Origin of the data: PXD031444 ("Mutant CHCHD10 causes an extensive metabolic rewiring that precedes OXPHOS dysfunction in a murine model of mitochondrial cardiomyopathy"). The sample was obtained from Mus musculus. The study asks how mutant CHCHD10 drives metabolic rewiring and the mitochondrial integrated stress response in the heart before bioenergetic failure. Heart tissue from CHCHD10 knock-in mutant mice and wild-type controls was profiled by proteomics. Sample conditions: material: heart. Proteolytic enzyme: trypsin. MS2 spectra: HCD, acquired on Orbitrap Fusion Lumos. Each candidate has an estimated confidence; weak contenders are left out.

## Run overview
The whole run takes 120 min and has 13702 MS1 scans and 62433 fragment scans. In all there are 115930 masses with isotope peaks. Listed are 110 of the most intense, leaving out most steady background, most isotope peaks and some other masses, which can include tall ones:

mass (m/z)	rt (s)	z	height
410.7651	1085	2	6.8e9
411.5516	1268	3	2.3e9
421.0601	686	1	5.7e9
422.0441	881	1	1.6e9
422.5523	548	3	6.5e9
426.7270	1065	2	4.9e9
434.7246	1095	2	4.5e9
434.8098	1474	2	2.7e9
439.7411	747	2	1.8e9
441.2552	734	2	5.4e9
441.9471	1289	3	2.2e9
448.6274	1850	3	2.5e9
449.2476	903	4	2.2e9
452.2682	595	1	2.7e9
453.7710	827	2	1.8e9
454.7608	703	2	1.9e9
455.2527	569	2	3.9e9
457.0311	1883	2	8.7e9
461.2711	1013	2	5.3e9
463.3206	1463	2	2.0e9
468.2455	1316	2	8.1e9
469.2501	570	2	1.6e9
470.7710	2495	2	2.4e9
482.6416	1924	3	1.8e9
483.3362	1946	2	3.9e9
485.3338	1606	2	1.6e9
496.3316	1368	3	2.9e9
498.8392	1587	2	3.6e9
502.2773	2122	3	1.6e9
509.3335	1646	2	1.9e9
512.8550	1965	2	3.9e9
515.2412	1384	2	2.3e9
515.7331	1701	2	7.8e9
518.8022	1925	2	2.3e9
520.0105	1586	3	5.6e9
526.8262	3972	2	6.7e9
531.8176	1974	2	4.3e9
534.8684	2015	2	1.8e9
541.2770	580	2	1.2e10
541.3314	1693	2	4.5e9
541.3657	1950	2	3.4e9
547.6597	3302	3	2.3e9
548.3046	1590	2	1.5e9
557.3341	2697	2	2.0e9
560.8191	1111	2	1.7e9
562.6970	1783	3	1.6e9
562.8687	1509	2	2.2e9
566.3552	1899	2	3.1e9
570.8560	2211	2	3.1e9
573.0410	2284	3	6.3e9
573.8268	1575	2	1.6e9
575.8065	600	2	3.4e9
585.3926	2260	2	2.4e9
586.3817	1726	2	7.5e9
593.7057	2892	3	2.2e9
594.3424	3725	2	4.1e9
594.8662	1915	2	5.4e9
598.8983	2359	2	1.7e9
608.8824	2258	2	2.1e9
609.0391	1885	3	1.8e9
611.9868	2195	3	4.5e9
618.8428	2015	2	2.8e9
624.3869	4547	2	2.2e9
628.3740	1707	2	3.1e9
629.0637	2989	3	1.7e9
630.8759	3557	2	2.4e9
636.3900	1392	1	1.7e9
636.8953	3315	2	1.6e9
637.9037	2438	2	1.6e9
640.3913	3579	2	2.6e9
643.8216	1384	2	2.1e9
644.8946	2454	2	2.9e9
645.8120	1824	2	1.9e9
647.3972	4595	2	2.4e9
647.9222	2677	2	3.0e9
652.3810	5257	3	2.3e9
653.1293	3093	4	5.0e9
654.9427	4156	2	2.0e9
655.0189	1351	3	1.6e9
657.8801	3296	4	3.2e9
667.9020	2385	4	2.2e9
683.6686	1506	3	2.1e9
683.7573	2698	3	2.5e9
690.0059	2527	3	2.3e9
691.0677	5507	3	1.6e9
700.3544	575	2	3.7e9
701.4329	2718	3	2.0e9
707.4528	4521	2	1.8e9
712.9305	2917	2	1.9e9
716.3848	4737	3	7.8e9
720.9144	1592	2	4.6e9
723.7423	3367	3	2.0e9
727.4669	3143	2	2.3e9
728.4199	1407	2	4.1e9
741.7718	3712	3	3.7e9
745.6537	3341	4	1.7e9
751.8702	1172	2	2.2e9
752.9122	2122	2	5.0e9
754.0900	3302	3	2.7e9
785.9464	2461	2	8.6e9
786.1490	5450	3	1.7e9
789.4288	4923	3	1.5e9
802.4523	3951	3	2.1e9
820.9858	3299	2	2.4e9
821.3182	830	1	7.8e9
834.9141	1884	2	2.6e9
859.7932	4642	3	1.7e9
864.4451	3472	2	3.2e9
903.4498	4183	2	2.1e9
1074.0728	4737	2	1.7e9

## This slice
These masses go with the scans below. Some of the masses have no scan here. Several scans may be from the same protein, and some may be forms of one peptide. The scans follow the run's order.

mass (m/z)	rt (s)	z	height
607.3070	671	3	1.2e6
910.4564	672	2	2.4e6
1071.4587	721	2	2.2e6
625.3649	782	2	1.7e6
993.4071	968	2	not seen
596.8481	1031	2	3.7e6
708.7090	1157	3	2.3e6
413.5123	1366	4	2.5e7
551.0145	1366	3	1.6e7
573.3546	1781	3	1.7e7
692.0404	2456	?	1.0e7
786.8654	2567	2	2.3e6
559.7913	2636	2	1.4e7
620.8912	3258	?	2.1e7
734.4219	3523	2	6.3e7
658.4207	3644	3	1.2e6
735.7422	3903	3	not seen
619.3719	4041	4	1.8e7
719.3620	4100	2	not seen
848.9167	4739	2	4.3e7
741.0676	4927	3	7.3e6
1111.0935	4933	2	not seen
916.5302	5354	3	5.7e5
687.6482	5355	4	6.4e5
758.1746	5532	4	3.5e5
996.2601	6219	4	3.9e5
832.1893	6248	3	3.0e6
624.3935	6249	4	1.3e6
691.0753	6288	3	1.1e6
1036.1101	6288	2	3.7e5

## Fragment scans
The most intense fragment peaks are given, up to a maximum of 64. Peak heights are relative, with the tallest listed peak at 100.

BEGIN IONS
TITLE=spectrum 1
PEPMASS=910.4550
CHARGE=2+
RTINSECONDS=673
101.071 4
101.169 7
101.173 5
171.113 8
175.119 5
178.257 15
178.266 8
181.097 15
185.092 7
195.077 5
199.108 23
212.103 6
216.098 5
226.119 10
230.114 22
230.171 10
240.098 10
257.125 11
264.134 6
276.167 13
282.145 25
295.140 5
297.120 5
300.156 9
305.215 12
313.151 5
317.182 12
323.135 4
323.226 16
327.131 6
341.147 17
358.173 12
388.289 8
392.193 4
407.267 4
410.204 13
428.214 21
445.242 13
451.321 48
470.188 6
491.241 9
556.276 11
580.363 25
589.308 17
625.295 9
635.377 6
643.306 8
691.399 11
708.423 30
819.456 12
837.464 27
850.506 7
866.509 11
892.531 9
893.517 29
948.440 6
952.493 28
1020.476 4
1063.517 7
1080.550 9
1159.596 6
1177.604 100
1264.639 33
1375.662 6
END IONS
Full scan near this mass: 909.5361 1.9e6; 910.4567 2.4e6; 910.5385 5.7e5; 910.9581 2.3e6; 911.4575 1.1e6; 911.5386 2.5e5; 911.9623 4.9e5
Top candidate: PTTQQSPQDEQEK(tmtpro) 0.99
Peak identities: 101.071 (imm. Q), 171.113 (a2+), 181.097 (b2-H2O+), 185.092 (int SP), 199.108 (b2+), 212.103 (int TQ-H2O), 216.098 (int QS), 226.119 (int PQ), 230.114 (int TQ), 257.125 (int QQ), 282.145 (b3-H2O+), 295.140 (int QSP-H2O), 300.156 (b3+), 305.215 (intact tag), 313.151 (int QSP), 341.147 (int PQD), 358.173 (int TQQ), 410.204 (b4-H2O+), 428.214 (b4+), 451.321 (y1+), 470.188 (int PQDE), 556.276 (b5+), 580.363 (y2+), 589.308 (y7++), 625.295 (b6-H2O+), 643.306 (b6+), 691.399 (y3-NH3+), 708.423 (y3+), 819.456 (y4-H2O+), 837.464 (y4+), 952.493 (y5+), 1063.517 (y6-NH3+), 1080.550 (y6+), 1159.596 (y7-H2O+), 1177.604 (y7+), 1264.639 (y8+), 1375.662 (y9-NH3+)

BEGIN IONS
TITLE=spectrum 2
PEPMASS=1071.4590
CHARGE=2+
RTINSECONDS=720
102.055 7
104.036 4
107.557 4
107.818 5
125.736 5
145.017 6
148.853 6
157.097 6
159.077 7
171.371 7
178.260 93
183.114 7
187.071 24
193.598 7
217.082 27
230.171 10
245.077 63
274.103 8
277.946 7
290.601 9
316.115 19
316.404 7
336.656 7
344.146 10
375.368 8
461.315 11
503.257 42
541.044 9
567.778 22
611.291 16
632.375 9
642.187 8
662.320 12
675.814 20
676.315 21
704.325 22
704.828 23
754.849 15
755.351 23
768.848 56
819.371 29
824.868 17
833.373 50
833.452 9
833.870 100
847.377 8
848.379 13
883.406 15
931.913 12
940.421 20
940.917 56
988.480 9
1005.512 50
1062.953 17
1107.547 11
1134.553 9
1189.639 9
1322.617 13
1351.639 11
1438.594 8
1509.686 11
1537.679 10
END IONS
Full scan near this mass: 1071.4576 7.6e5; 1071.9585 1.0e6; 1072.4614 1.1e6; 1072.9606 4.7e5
Top candidate: (tmtpro)-RGGGSGGGDESEGEEVDED 0.99
Peak identities: 102.055 (imm. E), 245.077 (y2-H2O+), 274.103 (int SEG), 316.115 (int EGE), 344.146 (int EVD), 461.315 (b1+), 503.257 (b9++), 567.778 (b10++), 611.291 (b11++), 632.375 (b4+), 675.814 (b12++), 676.315 (b12++ isotope), 704.325 (b13++), 704.828 (b13++ isotope), 768.848 (b14++), 824.868 (b15-NH3++), 833.373 (b15++), 833.452 (b7+), 833.870 (b15++ isotope), 931.913 (b17-NH3++), 940.421 (b17++), 988.480 (b9-NH3+), 1005.512 (b9+), 1062.953 (precursor-NH3++), 1134.553 (b10+)

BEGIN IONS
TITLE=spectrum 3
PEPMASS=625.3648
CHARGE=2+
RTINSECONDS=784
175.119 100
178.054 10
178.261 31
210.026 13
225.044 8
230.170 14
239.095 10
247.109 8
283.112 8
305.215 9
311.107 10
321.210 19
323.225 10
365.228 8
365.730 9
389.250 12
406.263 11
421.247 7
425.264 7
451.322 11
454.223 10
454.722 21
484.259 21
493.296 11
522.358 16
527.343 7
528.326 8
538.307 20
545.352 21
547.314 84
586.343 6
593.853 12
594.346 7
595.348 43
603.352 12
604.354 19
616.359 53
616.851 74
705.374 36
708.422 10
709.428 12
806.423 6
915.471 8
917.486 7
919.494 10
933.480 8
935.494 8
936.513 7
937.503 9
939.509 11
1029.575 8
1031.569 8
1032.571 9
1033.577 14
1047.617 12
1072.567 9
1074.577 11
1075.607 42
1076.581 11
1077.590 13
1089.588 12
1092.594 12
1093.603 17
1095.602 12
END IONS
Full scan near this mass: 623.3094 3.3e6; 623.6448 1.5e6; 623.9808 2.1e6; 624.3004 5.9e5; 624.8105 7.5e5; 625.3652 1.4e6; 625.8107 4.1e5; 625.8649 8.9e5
Top candidate: (tmtpro)-TSPDTLRR 0.98
Peak identities: 175.119 (y1+), 305.215 (intact tag), 406.263 (b1+), 493.296 (b2+), 527.343 (y4-H2O+), 528.326 (y4-NH3+), 538.307 (b7++), 545.352 (y4+), 616.359 (precursor-H2O++), 616.851 (precursor-NH3++), 705.374 (b4+), 806.423 (b5+), 1047.617 (a7+), 1075.607 (b7+)

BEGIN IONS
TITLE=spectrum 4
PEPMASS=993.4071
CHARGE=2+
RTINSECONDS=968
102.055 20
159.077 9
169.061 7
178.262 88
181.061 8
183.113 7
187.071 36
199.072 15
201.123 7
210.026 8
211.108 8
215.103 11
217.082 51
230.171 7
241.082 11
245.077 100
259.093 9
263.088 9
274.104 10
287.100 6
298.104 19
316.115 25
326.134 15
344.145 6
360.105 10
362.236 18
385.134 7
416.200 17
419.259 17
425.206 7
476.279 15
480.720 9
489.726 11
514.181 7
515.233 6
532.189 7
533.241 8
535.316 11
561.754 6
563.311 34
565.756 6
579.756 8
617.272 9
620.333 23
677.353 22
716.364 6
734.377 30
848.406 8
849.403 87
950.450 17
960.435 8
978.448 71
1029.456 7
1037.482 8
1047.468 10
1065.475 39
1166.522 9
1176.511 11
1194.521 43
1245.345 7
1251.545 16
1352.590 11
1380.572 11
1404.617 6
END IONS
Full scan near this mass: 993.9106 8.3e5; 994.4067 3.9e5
Against scan 2, this peptide measures about 156.10 Da lighter. Moved by the same mass: that scan's b4+ to 476.279 (b3+ here), b7+ to 677.353 (b6+ here), b9+ to 849.403 (b8+ here), b10+ to 978.448 (b9+ here).
Top candidate: (tmtpro)-GGGSGGGDESEGEEVDED 0.99
Peak identities: 102.055 (imm. E), 159.077 (int EG-CO), 169.061 (int EG-H2O), 187.071 (int EG), 199.072 (int ES-H2O), 215.103 (int VD), 217.082 (int ES), 241.082 (int EE-H2O), 245.077 (y2-H2O+), 259.093 (int EE), 263.088 (y2+), 274.104 (int SEG), 287.100 (int GGGD), 298.104 (int EGE-H2O), 316.115 (int EGE), 326.134 (int EVD-H2O), 344.145 (int EVD), 360.105 (y3-H2O+), 362.236 (b1+), 419.259 (b2+), 476.279 (b3+), 535.316 (a4+), 563.311 (b4+), 620.333 (b5+), 677.353 (b6+), 716.364 (b7-H2O+), 734.377 (b7+), 849.403 (b8+), 950.450 (a9+), 960.435 (b9-H2O+), 978.448 (b9+), 1037.482 (a10+), 1047.468 (b10-H2O+), 1065.475 (b10+), 1166.522 (a11+), 1176.511 (b11-H2O+), 1194.521 (b11+), 1251.545 (b12+)

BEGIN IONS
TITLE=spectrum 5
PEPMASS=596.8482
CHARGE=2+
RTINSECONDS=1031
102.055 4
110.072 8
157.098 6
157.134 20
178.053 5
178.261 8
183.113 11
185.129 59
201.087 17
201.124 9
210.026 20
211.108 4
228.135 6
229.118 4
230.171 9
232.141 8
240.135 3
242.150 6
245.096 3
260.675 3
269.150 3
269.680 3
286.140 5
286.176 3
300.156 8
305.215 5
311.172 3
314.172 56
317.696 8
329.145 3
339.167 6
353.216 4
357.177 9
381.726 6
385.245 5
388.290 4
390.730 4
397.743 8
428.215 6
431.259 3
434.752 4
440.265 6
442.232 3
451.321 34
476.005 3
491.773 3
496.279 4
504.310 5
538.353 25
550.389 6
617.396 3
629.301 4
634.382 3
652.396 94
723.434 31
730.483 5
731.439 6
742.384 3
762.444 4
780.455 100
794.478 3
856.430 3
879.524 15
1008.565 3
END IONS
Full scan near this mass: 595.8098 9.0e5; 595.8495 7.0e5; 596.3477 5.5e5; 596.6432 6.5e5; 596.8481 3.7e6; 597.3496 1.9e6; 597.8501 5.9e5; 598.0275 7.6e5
Top candidate: IAEVGAGGSK(tmtpro) 0.99
Peak identities: 102.055 (imm. E), 157.098 (int VG), 157.134 (a2+), 185.129 (b2+), 201.087 (int AE), 201.124 (int EV-CO), 211.108 (int EV-H2O), 228.135 (int VGA), 229.118 (int EV), 286.140 (int EVG), 286.176 (a3+), 300.156 (int AEV), 305.215 (intact tag), 314.172 (b3+), 353.216 (y5-H2O++), 357.177 (int AEVG), 381.726 (y6-H2O++), 390.730 (y6++), 431.259 (y7-H2O++), 440.265 (y7++), 451.321 (y1+), 496.279 (y8-NH3++), 538.353 (y2+), 634.382 (y4-H2O+), 652.396 (y4+), 723.434 (y5+), 762.444 (y6-H2O+), 780.455 (y6+), 879.524 (y7+), 1008.565 (y8+)

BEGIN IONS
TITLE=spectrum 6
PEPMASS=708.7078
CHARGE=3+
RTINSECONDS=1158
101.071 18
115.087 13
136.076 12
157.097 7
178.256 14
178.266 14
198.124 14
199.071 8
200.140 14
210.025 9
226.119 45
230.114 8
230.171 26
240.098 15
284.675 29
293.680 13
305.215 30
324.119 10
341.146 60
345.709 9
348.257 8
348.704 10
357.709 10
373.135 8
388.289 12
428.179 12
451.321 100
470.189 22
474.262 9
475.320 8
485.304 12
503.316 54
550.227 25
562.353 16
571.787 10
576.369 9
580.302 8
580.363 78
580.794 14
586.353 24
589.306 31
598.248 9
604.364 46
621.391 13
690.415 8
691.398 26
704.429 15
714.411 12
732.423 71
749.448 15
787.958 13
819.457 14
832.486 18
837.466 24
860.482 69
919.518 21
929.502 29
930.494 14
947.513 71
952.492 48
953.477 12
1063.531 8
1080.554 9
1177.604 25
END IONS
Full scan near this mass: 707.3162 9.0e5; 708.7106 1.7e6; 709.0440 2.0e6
Relative to scan 1, the neutral mass is about 304.21 Da heavier. The peaks in common include scan 1's y1+, y2+, y4+, y5+, y6+, y7+ and y7++. Moved by the same mass: that scan's b2+ to 503.316, b3+ to 604.364, b4+ to 732.423, b5+ to 860.482, b6+ to 947.513.
Top candidate: (tmtpro)-PTTQQSPQDEQEK(tmtpro) 0.99
Peak identities: 101.071 (imm. Q), 198.124 (int PQ-CO), 226.119 (int PQ), 230.114 (int TQ), 305.215 (intact tag), 341.146 (int PQD), 345.709 (y3-H2O++), 373.135 (int QDE), 428.179 (int SPQD), 451.321 (y1+), 470.189 (int PQDE), 475.320 (a2+), 485.304 (b2-H2O+), 503.316 (b2+), 562.353 (y2-H2O+), 576.369 (a3+), 580.302 (y7-H2O++), 580.363 (y2+), 580.794 (y7-NH3++), 586.353 (b3-H2O+), 589.306 (y7++), 598.248 (int PQDEQ), 604.364 (b3+), 690.415 (y3-H2O+), 691.398 (y3-NH3+), 704.429 (a4+), 714.411 (b4-H2O+), 732.423 (b4+), 819.457 (y4-H2O+), 832.486 (a5+), 837.466 (y4+), 860.482 (b5+), 919.518 (a6+), 929.502 (b6-H2O+), 930.494 (b6-NH3+), 947.513 (b6+), 952.492 (y5+), 1063.531 (y6-NH3+), 1080.554 (y6+), 1177.604 (y7+)

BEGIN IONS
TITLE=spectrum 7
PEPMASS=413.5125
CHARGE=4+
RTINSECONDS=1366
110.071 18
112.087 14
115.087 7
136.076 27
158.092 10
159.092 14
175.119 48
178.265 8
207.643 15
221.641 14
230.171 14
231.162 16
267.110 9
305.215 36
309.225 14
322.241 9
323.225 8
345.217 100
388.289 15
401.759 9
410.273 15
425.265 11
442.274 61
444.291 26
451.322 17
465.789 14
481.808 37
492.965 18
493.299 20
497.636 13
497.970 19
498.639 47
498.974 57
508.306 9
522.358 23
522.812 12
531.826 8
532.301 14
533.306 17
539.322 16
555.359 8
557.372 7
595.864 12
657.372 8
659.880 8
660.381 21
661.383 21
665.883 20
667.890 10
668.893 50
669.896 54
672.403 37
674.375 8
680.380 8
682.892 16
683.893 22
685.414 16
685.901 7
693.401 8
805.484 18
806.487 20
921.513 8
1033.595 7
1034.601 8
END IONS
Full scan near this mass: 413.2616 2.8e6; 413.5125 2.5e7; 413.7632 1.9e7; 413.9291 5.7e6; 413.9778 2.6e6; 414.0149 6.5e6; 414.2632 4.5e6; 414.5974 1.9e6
Top candidate: (tmtpro)-RLDIQNK(tmtpro)R 0.99
Peak identities: 112.087 (imm. R-NH3), 158.092 (y1-NH3+), 175.119 (y1+), 231.162 (b1++), 305.215 (intact tag), 345.217 (b3++), 401.759 (b4++), 425.265 (y4++), 465.789 (b5++), 481.808 (y5++), 522.812 (b6++), 539.322 (y6++), 557.372 (b2-NH3+), 595.864 (y7++), 672.403 (b3-NH3+)

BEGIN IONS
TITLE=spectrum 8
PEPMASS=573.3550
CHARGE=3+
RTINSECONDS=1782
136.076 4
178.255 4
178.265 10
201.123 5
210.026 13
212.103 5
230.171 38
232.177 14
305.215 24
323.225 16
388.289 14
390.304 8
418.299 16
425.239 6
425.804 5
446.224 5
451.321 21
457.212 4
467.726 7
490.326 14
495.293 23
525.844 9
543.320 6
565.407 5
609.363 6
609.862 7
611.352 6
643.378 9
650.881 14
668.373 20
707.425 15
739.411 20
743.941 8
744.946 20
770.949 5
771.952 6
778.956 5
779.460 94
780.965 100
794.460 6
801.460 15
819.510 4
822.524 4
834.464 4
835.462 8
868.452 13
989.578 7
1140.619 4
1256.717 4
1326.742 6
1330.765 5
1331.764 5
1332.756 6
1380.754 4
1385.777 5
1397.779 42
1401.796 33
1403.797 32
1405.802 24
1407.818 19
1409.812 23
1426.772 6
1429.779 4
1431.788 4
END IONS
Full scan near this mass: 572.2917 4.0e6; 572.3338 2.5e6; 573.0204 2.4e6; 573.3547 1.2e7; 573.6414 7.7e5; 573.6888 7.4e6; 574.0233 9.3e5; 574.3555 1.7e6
Top candidate: (tmtpro)-LK(tmtpro)EAGC(cam)K(tmtpro) 0.99
Peak identities: 305.215 (intact tag), 390.304 (a1+), 418.299 (b1+), 425.804 (b2++), 451.321 (y1+), 490.326 (b3++), 525.844 (b4++), 611.352 (y2+), 650.881 (y6++), 668.373 (y3+), 739.411 (y4+), 868.452 (y5+)

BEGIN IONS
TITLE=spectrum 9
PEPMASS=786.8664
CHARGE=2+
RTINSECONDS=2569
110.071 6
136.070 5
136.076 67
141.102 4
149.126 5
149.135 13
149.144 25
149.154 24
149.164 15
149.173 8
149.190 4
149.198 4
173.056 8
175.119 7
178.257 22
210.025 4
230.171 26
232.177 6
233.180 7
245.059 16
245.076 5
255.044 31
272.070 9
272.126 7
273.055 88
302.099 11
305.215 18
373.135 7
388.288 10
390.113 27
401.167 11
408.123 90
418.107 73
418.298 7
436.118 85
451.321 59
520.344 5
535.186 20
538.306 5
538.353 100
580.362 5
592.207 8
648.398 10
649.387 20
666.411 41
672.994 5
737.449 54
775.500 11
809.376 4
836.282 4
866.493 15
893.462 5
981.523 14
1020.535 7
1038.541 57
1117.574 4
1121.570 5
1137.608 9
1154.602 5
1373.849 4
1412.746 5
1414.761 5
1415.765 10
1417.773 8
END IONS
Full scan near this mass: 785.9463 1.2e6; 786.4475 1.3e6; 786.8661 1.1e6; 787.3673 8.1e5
Top candidate: no reliable match

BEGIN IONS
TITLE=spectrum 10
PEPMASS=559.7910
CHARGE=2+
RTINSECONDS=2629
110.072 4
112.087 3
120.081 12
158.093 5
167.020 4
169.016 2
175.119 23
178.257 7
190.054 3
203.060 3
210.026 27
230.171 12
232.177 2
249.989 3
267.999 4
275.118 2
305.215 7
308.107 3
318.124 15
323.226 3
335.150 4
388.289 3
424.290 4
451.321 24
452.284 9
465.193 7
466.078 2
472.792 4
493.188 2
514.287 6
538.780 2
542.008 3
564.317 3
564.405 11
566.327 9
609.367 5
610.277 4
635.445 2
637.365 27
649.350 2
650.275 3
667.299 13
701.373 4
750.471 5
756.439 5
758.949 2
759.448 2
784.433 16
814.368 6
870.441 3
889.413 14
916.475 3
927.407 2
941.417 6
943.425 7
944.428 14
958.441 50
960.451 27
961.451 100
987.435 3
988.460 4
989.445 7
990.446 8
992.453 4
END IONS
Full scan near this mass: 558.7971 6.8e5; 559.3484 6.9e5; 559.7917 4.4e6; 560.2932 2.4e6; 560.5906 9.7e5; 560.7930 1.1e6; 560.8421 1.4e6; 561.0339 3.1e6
Top candidate: (tmtpro)-FGGAFC(cam)R 0.99
Peak identities: 112.087 (imm. R-NH3), 120.081 (imm. F), 158.093 (y1-NH3+), 175.119 (y1+), 305.215 (intact tag), 318.124 (y2-NH3+), 335.150 (y2+), 424.290 (a1+), 452.284 (b1+), 465.193 (y3-NH3+), 566.327 (b3+), 609.367 (a4+), 610.277 (y5+), 637.365 (b4+), 650.275 (y6-NH3+), 667.299 (y6+), 756.439 (a5+), 784.433 (b5+)

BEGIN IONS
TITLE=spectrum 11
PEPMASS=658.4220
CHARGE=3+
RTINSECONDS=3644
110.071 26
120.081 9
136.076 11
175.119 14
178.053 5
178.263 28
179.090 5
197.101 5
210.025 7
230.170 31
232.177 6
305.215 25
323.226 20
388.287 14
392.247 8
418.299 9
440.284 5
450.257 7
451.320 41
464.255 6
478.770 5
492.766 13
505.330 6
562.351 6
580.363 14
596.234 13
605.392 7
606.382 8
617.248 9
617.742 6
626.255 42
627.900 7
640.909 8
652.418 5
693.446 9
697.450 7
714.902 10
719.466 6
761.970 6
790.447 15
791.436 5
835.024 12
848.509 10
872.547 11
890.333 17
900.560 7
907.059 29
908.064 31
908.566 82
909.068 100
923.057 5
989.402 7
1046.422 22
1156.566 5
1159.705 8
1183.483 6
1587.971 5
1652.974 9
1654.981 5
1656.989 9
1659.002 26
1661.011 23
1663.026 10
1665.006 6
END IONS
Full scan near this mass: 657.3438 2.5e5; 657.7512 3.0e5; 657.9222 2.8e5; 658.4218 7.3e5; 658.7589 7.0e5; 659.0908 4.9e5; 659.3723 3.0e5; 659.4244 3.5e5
Top candidate: (tmtpro)-SLTLEK(tmtpro)LEK(tmtpro) 0.99
Peak identities: 305.215 (intact tag), 392.247 (b1+), 451.320 (y1+), 505.330 (b2+), 562.351 (y2-H2O+), 580.363 (y2+), 606.382 (b3+), 627.900 (y5++), 640.909 (b6++), 652.418 (precursor-H2O+++), 693.446 (y3+), 697.450 (b7++), 719.466 (b4+), 761.970 (b8++), 848.509 (b5+)

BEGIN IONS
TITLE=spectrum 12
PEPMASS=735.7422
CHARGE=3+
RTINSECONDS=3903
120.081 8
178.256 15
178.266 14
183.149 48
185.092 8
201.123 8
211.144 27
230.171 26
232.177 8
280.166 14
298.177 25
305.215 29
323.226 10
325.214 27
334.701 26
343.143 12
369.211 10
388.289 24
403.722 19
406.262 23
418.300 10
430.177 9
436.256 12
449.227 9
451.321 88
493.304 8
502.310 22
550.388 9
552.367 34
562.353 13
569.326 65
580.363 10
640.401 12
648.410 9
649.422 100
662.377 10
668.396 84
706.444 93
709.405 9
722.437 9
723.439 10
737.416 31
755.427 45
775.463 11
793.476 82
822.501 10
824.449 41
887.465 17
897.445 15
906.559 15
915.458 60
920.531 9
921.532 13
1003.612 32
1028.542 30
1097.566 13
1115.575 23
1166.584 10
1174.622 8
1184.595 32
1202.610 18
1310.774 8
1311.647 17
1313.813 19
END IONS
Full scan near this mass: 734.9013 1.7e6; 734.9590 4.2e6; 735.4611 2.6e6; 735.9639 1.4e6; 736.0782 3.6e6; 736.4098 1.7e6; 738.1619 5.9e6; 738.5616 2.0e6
Top candidate: (tmtpro)-TYVSC(cam)LSSPLSGPTK(tmtpro) 0.99
Peak identities: 183.149 (int PL-CO), 185.092 (int SP), 201.123 (int LS), 211.144 (int PL), 280.166 (int SPL-H2O), 298.177 (int SPL), 305.215 (intact tag), 325.214 (y3++), 406.262 (b1+), 451.321 (y1+), 493.304 (y7-H2O++), 502.310 (y7++), 552.367 (y2+), 569.326 (b2+), 640.401 (a3+), 649.422 (y3+), 668.396 (b3+), 706.444 (y4+), 737.416 (b4-H2O+), 755.427 (b4+), 775.463 (y5-H2O+), 793.476 (y5+), 887.465 (a5+), 897.445 (b5-H2O+), 906.559 (y6+), 915.458 (b5+), 1003.612 (y7+), 1028.542 (b6+), 1097.566 (b7-H2O+), 1115.575 (b7+), 1184.595 (b8-H2O+), 1202.610 (b8+)

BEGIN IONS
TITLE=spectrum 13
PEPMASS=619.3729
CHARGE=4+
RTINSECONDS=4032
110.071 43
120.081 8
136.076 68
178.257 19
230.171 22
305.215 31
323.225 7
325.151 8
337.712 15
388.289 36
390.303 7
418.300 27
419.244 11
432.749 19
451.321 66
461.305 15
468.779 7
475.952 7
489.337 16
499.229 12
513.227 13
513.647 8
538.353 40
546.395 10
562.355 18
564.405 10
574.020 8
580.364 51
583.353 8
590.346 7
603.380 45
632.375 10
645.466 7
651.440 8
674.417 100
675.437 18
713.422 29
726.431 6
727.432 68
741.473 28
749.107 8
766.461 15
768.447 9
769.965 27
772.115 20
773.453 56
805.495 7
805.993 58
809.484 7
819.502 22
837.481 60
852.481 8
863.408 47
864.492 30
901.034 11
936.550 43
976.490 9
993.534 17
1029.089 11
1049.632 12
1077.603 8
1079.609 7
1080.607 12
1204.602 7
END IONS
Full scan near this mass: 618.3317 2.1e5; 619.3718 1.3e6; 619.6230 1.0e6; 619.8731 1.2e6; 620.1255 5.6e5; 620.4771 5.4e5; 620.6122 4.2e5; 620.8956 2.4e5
Top candidate: (tmtpro)-IANAYVIK(tmtpro)EHFEK(tmtpro) 0.99
Peak identities: 110.071 (imm. H), 120.081 (imm. F), 136.076 (imm. Y), 305.215 (intact tag), 390.303 (a1+), 418.300 (b1+), 432.749 (y4++), 451.321 (y1+), 468.779 (y10++++), 475.952 (y6+++), 489.337 (b2+), 513.647 (y7+++), 546.395 (int IK(tmtpro)), 562.355 (y2-H2O+), 580.364 (y2+), 583.353 (b10+++), 603.380 (b3+), 632.375 (b11+++), 645.466 (int VIK(tmtpro)), 674.417 (b4+), 675.437 (int IK(tmtpro)E), 713.422 (y6++), 727.432 (y3+), 741.473 (b8++), 769.965 (y7++), 805.993 (b9++), 809.484 (a5+), 819.502 (y8++), 837.481 (b5+), 864.492 (y4+), 901.034 (y9++), 936.550 (b6+), 993.534 (y5+), 1029.089 (y12++), 1049.632 (b7+)

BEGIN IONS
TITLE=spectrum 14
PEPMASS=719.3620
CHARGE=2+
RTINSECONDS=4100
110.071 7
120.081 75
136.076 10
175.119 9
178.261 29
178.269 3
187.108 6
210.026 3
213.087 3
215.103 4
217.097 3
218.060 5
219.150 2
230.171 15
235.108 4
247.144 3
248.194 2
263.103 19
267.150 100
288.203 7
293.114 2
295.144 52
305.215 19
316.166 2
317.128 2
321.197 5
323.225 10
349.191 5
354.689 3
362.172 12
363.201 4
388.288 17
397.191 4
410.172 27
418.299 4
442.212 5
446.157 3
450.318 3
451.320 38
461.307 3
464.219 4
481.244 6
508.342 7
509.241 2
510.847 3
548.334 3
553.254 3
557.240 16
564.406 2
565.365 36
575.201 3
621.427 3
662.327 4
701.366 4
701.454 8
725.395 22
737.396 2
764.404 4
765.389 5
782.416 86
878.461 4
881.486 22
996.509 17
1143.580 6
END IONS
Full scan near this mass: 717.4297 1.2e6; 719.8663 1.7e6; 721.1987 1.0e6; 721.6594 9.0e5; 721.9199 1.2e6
Top candidate: FFFDVGC(cam)NK(tmtpro) 0.99
Peak identities: 120.081 (imm. F), 187.108 (int DV-CO), 215.103 (int DV), 218.060 (int GC(cam)), 235.108 (int FD-CO), 263.103 (int FD), 267.150 (a2+), 295.144 (b2+), 305.215 (intact tag), 317.128 (int VGC(cam)), 362.172 (int FDV), 410.172 (int FFD), 442.212 (b3+), 451.320 (y1+), 509.241 (int FFDV), 548.334 (y2-NH3+), 557.240 (b4+), 565.365 (y2+), 725.395 (y3+), 764.404 (y4-H2O+), 765.389 (y4-NH3+), 782.416 (y4+), 881.486 (y5+), 996.509 (y6+), 1143.580 (y7+)

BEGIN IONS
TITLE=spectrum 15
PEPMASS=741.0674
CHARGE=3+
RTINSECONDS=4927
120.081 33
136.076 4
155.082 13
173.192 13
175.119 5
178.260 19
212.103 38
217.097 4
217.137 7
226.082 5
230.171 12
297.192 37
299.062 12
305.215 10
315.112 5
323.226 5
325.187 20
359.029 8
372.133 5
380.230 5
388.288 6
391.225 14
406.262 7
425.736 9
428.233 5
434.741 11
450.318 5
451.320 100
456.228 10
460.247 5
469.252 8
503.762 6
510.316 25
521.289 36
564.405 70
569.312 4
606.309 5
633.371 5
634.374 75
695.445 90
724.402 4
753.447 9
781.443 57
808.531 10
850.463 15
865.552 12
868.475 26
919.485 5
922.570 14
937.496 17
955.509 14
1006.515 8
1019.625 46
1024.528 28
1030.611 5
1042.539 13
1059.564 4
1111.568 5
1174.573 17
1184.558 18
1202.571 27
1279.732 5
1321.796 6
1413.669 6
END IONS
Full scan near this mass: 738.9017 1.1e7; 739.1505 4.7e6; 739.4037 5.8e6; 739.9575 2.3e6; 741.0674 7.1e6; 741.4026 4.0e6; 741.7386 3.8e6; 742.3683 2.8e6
Top candidate: (tmtpro)-TDLFSSSC(cam)PGGIMLK(tmtpro) 0.99
Peak identities: 120.081 (imm. F), 155.082 (int PG), 212.103 (int PGG), 305.215 (intact tag), 315.112 (int C(cam)PG), 325.187 (int PGGI), 372.133 (int C(cam)PGG), 406.262 (b1+), 451.320 (y1+), 456.228 (int PGGIM), 510.316 (y7++), 521.289 (b2+), 564.405 (y2+), 569.312 (int PGGIML), 634.374 (b3+), 695.445 (y3+), 753.447 (a4+), 781.443 (b4+), 808.531 (y4+), 850.463 (b5-H2O+), 865.552 (y5+), 868.475 (b5+), 922.570 (y6+), 937.496 (b6-H2O+), 955.509 (b6+), 1019.625 (y7+), 1024.528 (b7-H2O+), 1042.539 (b7+), 1174.573 (a8+), 1184.558 (b8-H2O+), 1202.571 (b8+), 1413.669 (b11+)

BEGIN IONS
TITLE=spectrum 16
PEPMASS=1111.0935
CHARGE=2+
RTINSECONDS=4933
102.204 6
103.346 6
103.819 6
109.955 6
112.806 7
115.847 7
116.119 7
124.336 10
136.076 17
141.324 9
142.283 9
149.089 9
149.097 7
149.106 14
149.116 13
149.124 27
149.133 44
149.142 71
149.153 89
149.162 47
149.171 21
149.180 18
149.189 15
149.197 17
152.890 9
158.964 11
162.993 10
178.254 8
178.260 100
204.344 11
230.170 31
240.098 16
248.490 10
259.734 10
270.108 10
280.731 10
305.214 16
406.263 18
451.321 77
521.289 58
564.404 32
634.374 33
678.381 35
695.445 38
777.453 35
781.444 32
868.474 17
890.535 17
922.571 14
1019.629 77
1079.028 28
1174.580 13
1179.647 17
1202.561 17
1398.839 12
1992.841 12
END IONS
Same neutral mass as scan 15, at another charge and at about the same time. The peaks in common include scan 15's b4+, b5+, b8+, y1+, y2+, y3+, y6+ and y7+.
Top candidate: (tmtpro)-TDLFSSSC(cam)PGGIMLK(tmtpro) 0.99
Peak identities: 305.214 (intact tag), 406.263 (b1+), 451.321 (y1+), 521.289 (b2+), 564.404 (y2+), 634.374 (b3+), 695.445 (y3+), 781.444 (b4+), 868.474 (b5+), 922.571 (y6+), 1019.629 (y7+), 1174.580 (a8+), 1179.647 (y8+), 1202.561 (b8+)

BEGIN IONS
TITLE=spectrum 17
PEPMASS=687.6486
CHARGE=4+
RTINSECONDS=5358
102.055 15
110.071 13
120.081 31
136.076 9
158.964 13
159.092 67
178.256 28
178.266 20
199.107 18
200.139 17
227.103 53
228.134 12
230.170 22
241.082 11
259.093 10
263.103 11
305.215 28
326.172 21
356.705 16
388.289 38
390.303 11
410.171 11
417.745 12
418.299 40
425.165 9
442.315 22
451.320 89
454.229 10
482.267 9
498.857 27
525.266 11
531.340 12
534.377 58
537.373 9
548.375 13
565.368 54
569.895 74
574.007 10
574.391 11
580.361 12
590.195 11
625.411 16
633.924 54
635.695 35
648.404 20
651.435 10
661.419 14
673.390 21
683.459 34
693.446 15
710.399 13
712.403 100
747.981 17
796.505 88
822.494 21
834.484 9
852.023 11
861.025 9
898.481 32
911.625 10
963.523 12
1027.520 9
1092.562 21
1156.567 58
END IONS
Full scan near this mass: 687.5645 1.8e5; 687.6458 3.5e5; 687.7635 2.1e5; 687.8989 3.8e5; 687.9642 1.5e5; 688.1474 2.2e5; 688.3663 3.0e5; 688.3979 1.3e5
Top candidate: (tmtpro)-LFM(ox)WEEPEVQAALK(tmtpro)K(tmtpro) 0.99
Peak identities: 102.055 (imm. E), 120.081 (imm. F), 159.092 (imm. W), 199.107 (int EP-CO), 200.139 (int VQ-CO), 227.103 (int EP), 228.134 (int VQ), 241.082 (int EE-H2O), 259.093 (int EE), 305.215 (intact tag), 326.172 (int PEV), 390.303 (a1+), 418.299 (b1+), 442.315 (y2++), 451.320 (y1+), 454.229 (int PEVQ), 498.857 (y3++), 525.266 (int PEVQA), 531.340 (y9+++), 534.377 (y4++), 537.373 (a2+), 565.368 (b2+), 569.895 (y5++), 625.411 (y6-NH3++), 633.924 (y6++), 648.404 (b3-CH4SO+), 683.459 (y7++), 712.403 (b3+), 747.981 (y8++), 796.505 (y9++), 834.484 (b4-CH4SO+), 852.023 (y10-H2O++), 861.025 (y10++), 898.481 (b4+), 963.523 (b5-CH4SO+), 1027.520 (b5+), 1156.567 (b6+)

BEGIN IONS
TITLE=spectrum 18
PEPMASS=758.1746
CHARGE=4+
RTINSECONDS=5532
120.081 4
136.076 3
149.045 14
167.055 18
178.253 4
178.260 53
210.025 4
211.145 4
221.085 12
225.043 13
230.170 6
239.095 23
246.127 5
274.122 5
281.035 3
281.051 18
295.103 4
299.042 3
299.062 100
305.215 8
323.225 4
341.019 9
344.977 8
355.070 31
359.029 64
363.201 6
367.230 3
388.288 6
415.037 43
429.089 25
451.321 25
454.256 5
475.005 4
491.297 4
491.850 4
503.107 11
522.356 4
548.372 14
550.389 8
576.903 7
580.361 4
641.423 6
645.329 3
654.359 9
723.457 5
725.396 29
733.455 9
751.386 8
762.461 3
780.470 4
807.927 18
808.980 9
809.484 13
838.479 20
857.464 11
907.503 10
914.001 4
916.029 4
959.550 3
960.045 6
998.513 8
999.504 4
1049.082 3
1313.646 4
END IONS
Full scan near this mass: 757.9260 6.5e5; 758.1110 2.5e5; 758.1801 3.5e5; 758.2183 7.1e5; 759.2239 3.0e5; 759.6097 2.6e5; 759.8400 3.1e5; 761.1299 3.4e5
Top candidate: (tmtpro)-WYAIC(cam)ISDVGDYEGIK(tmtpro)VK(tmtpro) via the M+1 peak 0.99
Peak identities: 136.076 (imm. Y), 305.215 (intact tag), 451.321 (y1+), 491.297 (b1+), 491.850 (y3++), 550.389 (y2+), 576.903 (y5++), 641.423 (y6++), 654.359 (b2+), 725.396 (b3+), 780.470 (y8++), 808.980 (y9++), 809.484 (y9++ isotope), 838.479 (b4+), 916.029 (y11++), 959.550 (y12++), 960.045 (y12++ isotope), 998.513 (b5+), 1313.646 (b8+)

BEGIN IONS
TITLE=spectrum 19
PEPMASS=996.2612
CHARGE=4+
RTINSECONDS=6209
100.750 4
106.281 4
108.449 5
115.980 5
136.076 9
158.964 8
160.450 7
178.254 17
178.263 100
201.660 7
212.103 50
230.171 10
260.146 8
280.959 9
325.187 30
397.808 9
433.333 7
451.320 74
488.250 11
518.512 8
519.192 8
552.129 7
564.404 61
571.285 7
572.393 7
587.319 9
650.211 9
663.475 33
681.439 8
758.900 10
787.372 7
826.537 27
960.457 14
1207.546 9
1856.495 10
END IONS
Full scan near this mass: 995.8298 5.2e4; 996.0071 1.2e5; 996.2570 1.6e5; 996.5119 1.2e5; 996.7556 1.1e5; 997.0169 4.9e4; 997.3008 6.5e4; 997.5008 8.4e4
Top candidate: no reliable match

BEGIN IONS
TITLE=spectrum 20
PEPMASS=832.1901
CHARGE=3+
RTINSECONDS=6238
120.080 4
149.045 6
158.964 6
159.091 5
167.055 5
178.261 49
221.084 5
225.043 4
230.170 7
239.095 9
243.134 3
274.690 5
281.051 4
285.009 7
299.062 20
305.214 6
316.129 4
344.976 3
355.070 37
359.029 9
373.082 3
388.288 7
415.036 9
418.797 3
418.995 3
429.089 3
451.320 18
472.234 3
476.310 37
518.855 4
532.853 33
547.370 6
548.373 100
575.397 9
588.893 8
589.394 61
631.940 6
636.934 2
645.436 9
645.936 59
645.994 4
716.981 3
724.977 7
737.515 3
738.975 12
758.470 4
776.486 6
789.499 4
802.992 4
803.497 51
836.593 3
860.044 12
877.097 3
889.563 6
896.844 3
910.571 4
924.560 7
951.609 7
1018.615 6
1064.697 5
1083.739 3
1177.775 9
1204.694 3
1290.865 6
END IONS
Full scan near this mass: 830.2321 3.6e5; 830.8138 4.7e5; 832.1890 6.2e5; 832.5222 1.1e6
Top candidate: (tmtpro)-K(tmtpro)VDLIIWEIEVPK(tmtpro) 0.99
Peak identities: 159.091 (imm. W), 243.134 (int EI), 274.690 (y2++), 305.214 (intact tag), 316.129 (int WE), 418.797 (b2++), 451.320 (y1+), 476.310 (b3++), 532.853 (b4++), 548.373 (y2+), 589.394 (b5++), 636.934 (b6-H2O++), 645.936 (b6++), 737.515 (b1+), 738.975 (b7++), 758.470 (y4-H2O+), 776.486 (y4+), 803.497 (b8++), 836.593 (b2+), 860.044 (b9++), 889.563 (y5+), 924.560 (b10++), 951.609 (b3+), 1018.615 (y6+), 1064.697 (b4+), 1177.775 (b5+), 1204.694 (y7+), 1290.865 (b6+)

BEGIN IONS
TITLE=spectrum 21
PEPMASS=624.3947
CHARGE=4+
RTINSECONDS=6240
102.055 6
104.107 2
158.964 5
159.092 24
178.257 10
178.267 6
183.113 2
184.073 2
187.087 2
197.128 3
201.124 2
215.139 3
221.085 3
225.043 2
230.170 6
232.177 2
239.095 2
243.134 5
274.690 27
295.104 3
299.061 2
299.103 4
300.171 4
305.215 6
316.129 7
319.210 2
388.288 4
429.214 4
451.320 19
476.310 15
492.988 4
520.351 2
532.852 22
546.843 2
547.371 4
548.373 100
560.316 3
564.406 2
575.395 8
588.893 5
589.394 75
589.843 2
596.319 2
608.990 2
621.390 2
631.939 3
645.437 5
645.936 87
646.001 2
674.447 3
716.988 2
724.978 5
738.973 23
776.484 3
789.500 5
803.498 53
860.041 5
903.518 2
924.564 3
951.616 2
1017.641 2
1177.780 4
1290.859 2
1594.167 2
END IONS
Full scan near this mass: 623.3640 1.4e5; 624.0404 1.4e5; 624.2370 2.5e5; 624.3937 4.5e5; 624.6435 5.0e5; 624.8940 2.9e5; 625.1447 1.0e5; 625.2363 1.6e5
The same neutral mass as scan 20, in a different charge state and at about the same time. Recurring here: that scan's b7++, b8++, b9++, b10++, y1+, y2+, y2++ and y4+.
Top candidate: (tmtpro)-K(tmtpro)VDLIIWEIEVPK(tmtpro) 0.99
Peak identities: 102.055 (imm. E), 159.092 (imm. W), 197.128 (int VP), 215.139 (int EI-CO), 243.134 (int EI), 274.690 (y2++), 300.171 (int IW), 305.215 (intact tag), 316.129 (int WE), 429.214 (int IWE), 451.320 (y1+), 476.310 (b3++), 532.852 (b4++), 548.373 (y2+), 589.394 (b5++), 645.936 (b6++), 738.973 (b7++), 776.484 (y4+), 803.498 (b8++), 860.041 (b9++), 924.564 (b10++), 951.616 (b3+), 1177.780 (b5+), 1290.859 (b6+)

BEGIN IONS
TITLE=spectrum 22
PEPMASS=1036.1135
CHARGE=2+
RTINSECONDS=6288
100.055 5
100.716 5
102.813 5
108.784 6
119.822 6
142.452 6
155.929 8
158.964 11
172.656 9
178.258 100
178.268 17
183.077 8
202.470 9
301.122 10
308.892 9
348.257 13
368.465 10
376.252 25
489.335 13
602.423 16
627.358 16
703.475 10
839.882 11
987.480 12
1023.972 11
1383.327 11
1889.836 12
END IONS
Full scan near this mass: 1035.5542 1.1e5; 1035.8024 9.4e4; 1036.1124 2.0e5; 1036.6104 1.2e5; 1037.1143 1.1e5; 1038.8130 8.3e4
Top candidate: (tmtpro)-AILTTIGVLEEPLGNAR 0.90
Peak identities: 348.257 (a1+), 376.252 (b1+), 489.335 (b2+), 602.423 (b3+), 627.358 (y6+), 703.475 (b4+)

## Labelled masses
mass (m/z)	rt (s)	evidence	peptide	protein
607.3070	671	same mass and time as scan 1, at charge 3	PTTQQSPQDEQEK(tmtpro)	Vps35
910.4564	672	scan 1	PTTQQSPQDEQEK(tmtpro)	Vps35
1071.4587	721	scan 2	(tmtpro)-RGGGSGGGDESEGEEVDED	Purb
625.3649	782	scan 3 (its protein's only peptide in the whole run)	(tmtpro)-TSPDTLRR	Srsf2 (rests on one peptide)
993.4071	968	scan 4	(tmtpro)-GGGSGGGDESEGEEVDED	Purb
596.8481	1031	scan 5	IAEVGAGGSK(tmtpro)	Purb
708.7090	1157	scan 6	(tmtpro)-PTTQQSPQDEQEK(tmtpro)	Vps35
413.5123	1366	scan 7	(tmtpro)-RLDIQNK(tmtpro)R	Purb
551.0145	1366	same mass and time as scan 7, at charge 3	(tmtpro)-RLDIQNK(tmtpro)R	Purb
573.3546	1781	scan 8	(tmtpro)-LK(tmtpro)EAGC(cam)K(tmtpro)	Apobec2
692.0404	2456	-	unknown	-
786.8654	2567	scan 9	unknown	-
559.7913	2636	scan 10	(tmtpro)-FGGAFC(cam)R	Purb
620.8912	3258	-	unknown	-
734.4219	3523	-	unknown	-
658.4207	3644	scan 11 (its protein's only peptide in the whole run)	(tmtpro)-SLTLEK(tmtpro)LEK(tmtpro)	Bbip1 (rests on one peptide)
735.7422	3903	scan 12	(tmtpro)-TYVSC(cam)LSSPLSGPTK(tmtpro)	Akap1
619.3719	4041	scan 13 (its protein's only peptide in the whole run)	(tmtpro)-IANAYVIK(tmtpro)EHFEK(tmtpro)	Rmdn1 (rests on one peptide)
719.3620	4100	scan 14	FFFDVGC(cam)NK(tmtpro)	Purb
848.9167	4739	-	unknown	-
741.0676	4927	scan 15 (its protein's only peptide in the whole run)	(tmtpro)-TDLFSSSC(cam)PGGIMLK(tmtpro)	Apom (rests on one peptide)
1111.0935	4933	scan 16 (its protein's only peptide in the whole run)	(tmtpro)-TDLFSSSC(cam)PGGIMLK(tmtpro)	Apom (rests on one peptide)
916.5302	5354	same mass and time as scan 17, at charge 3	(tmtpro)-LFM(ox)WEEPEVQAALK(tmtpro)K(tmtpro)	Apobec2
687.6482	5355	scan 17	(tmtpro)-LFM(ox)WEEPEVQAALK(tmtpro)K(tmtpro)	Apobec2
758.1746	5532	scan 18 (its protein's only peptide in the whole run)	(tmtpro)-WYAIC(cam)ISDVGDYEGIK(tmtpro)VK(tmtpro) via the M+1 peak	Rmdn1 (rests on one peptide)
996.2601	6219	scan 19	unknown	-
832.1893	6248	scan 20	(tmtpro)-K(tmtpro)VDLIIWEIEVPK(tmtpro)	Akap1
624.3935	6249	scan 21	(tmtpro)-K(tmtpro)VDLIIWEIEVPK(tmtpro)	Akap1
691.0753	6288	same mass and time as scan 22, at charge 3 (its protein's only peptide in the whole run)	(tmtpro)-AILTTIGVLEEPLGNAR	Ppp6r2 (rests on one peptide)
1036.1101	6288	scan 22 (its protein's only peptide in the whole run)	(tmtpro)-AILTTIGVLEEPLGNAR	Ppp6r2 (rests on one peptide)

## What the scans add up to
- Scans 2, 4, 5, 7, 10 and 14: 6 peptides of Transcriptional regulator protein Pur-beta (Purb, O35295). These scans cover residues 50-57, 73-82, 244-252, 280-286 and 306-324 of its 324 residues.
- Scans 8 and 17: 2 peptides of C->U-editing enzyme APOBEC-2 (Apobec2, Q9WV35). These scans cover residues 154-175 of its 224 residues.
- Scans 12, 20 and 21: 2 peptides of A-kinase anchor protein 1, mitochondrial (Akap1, O08715). These scans cover residues 388-402 and 558-570 of its 857 residues.
- Scans 13 and 18: 2 peptides of Regulator of microtubule dynamics protein 1 (Rmdn1, Q9DCV4). These scans cover residues 161-191 of its 305 residues.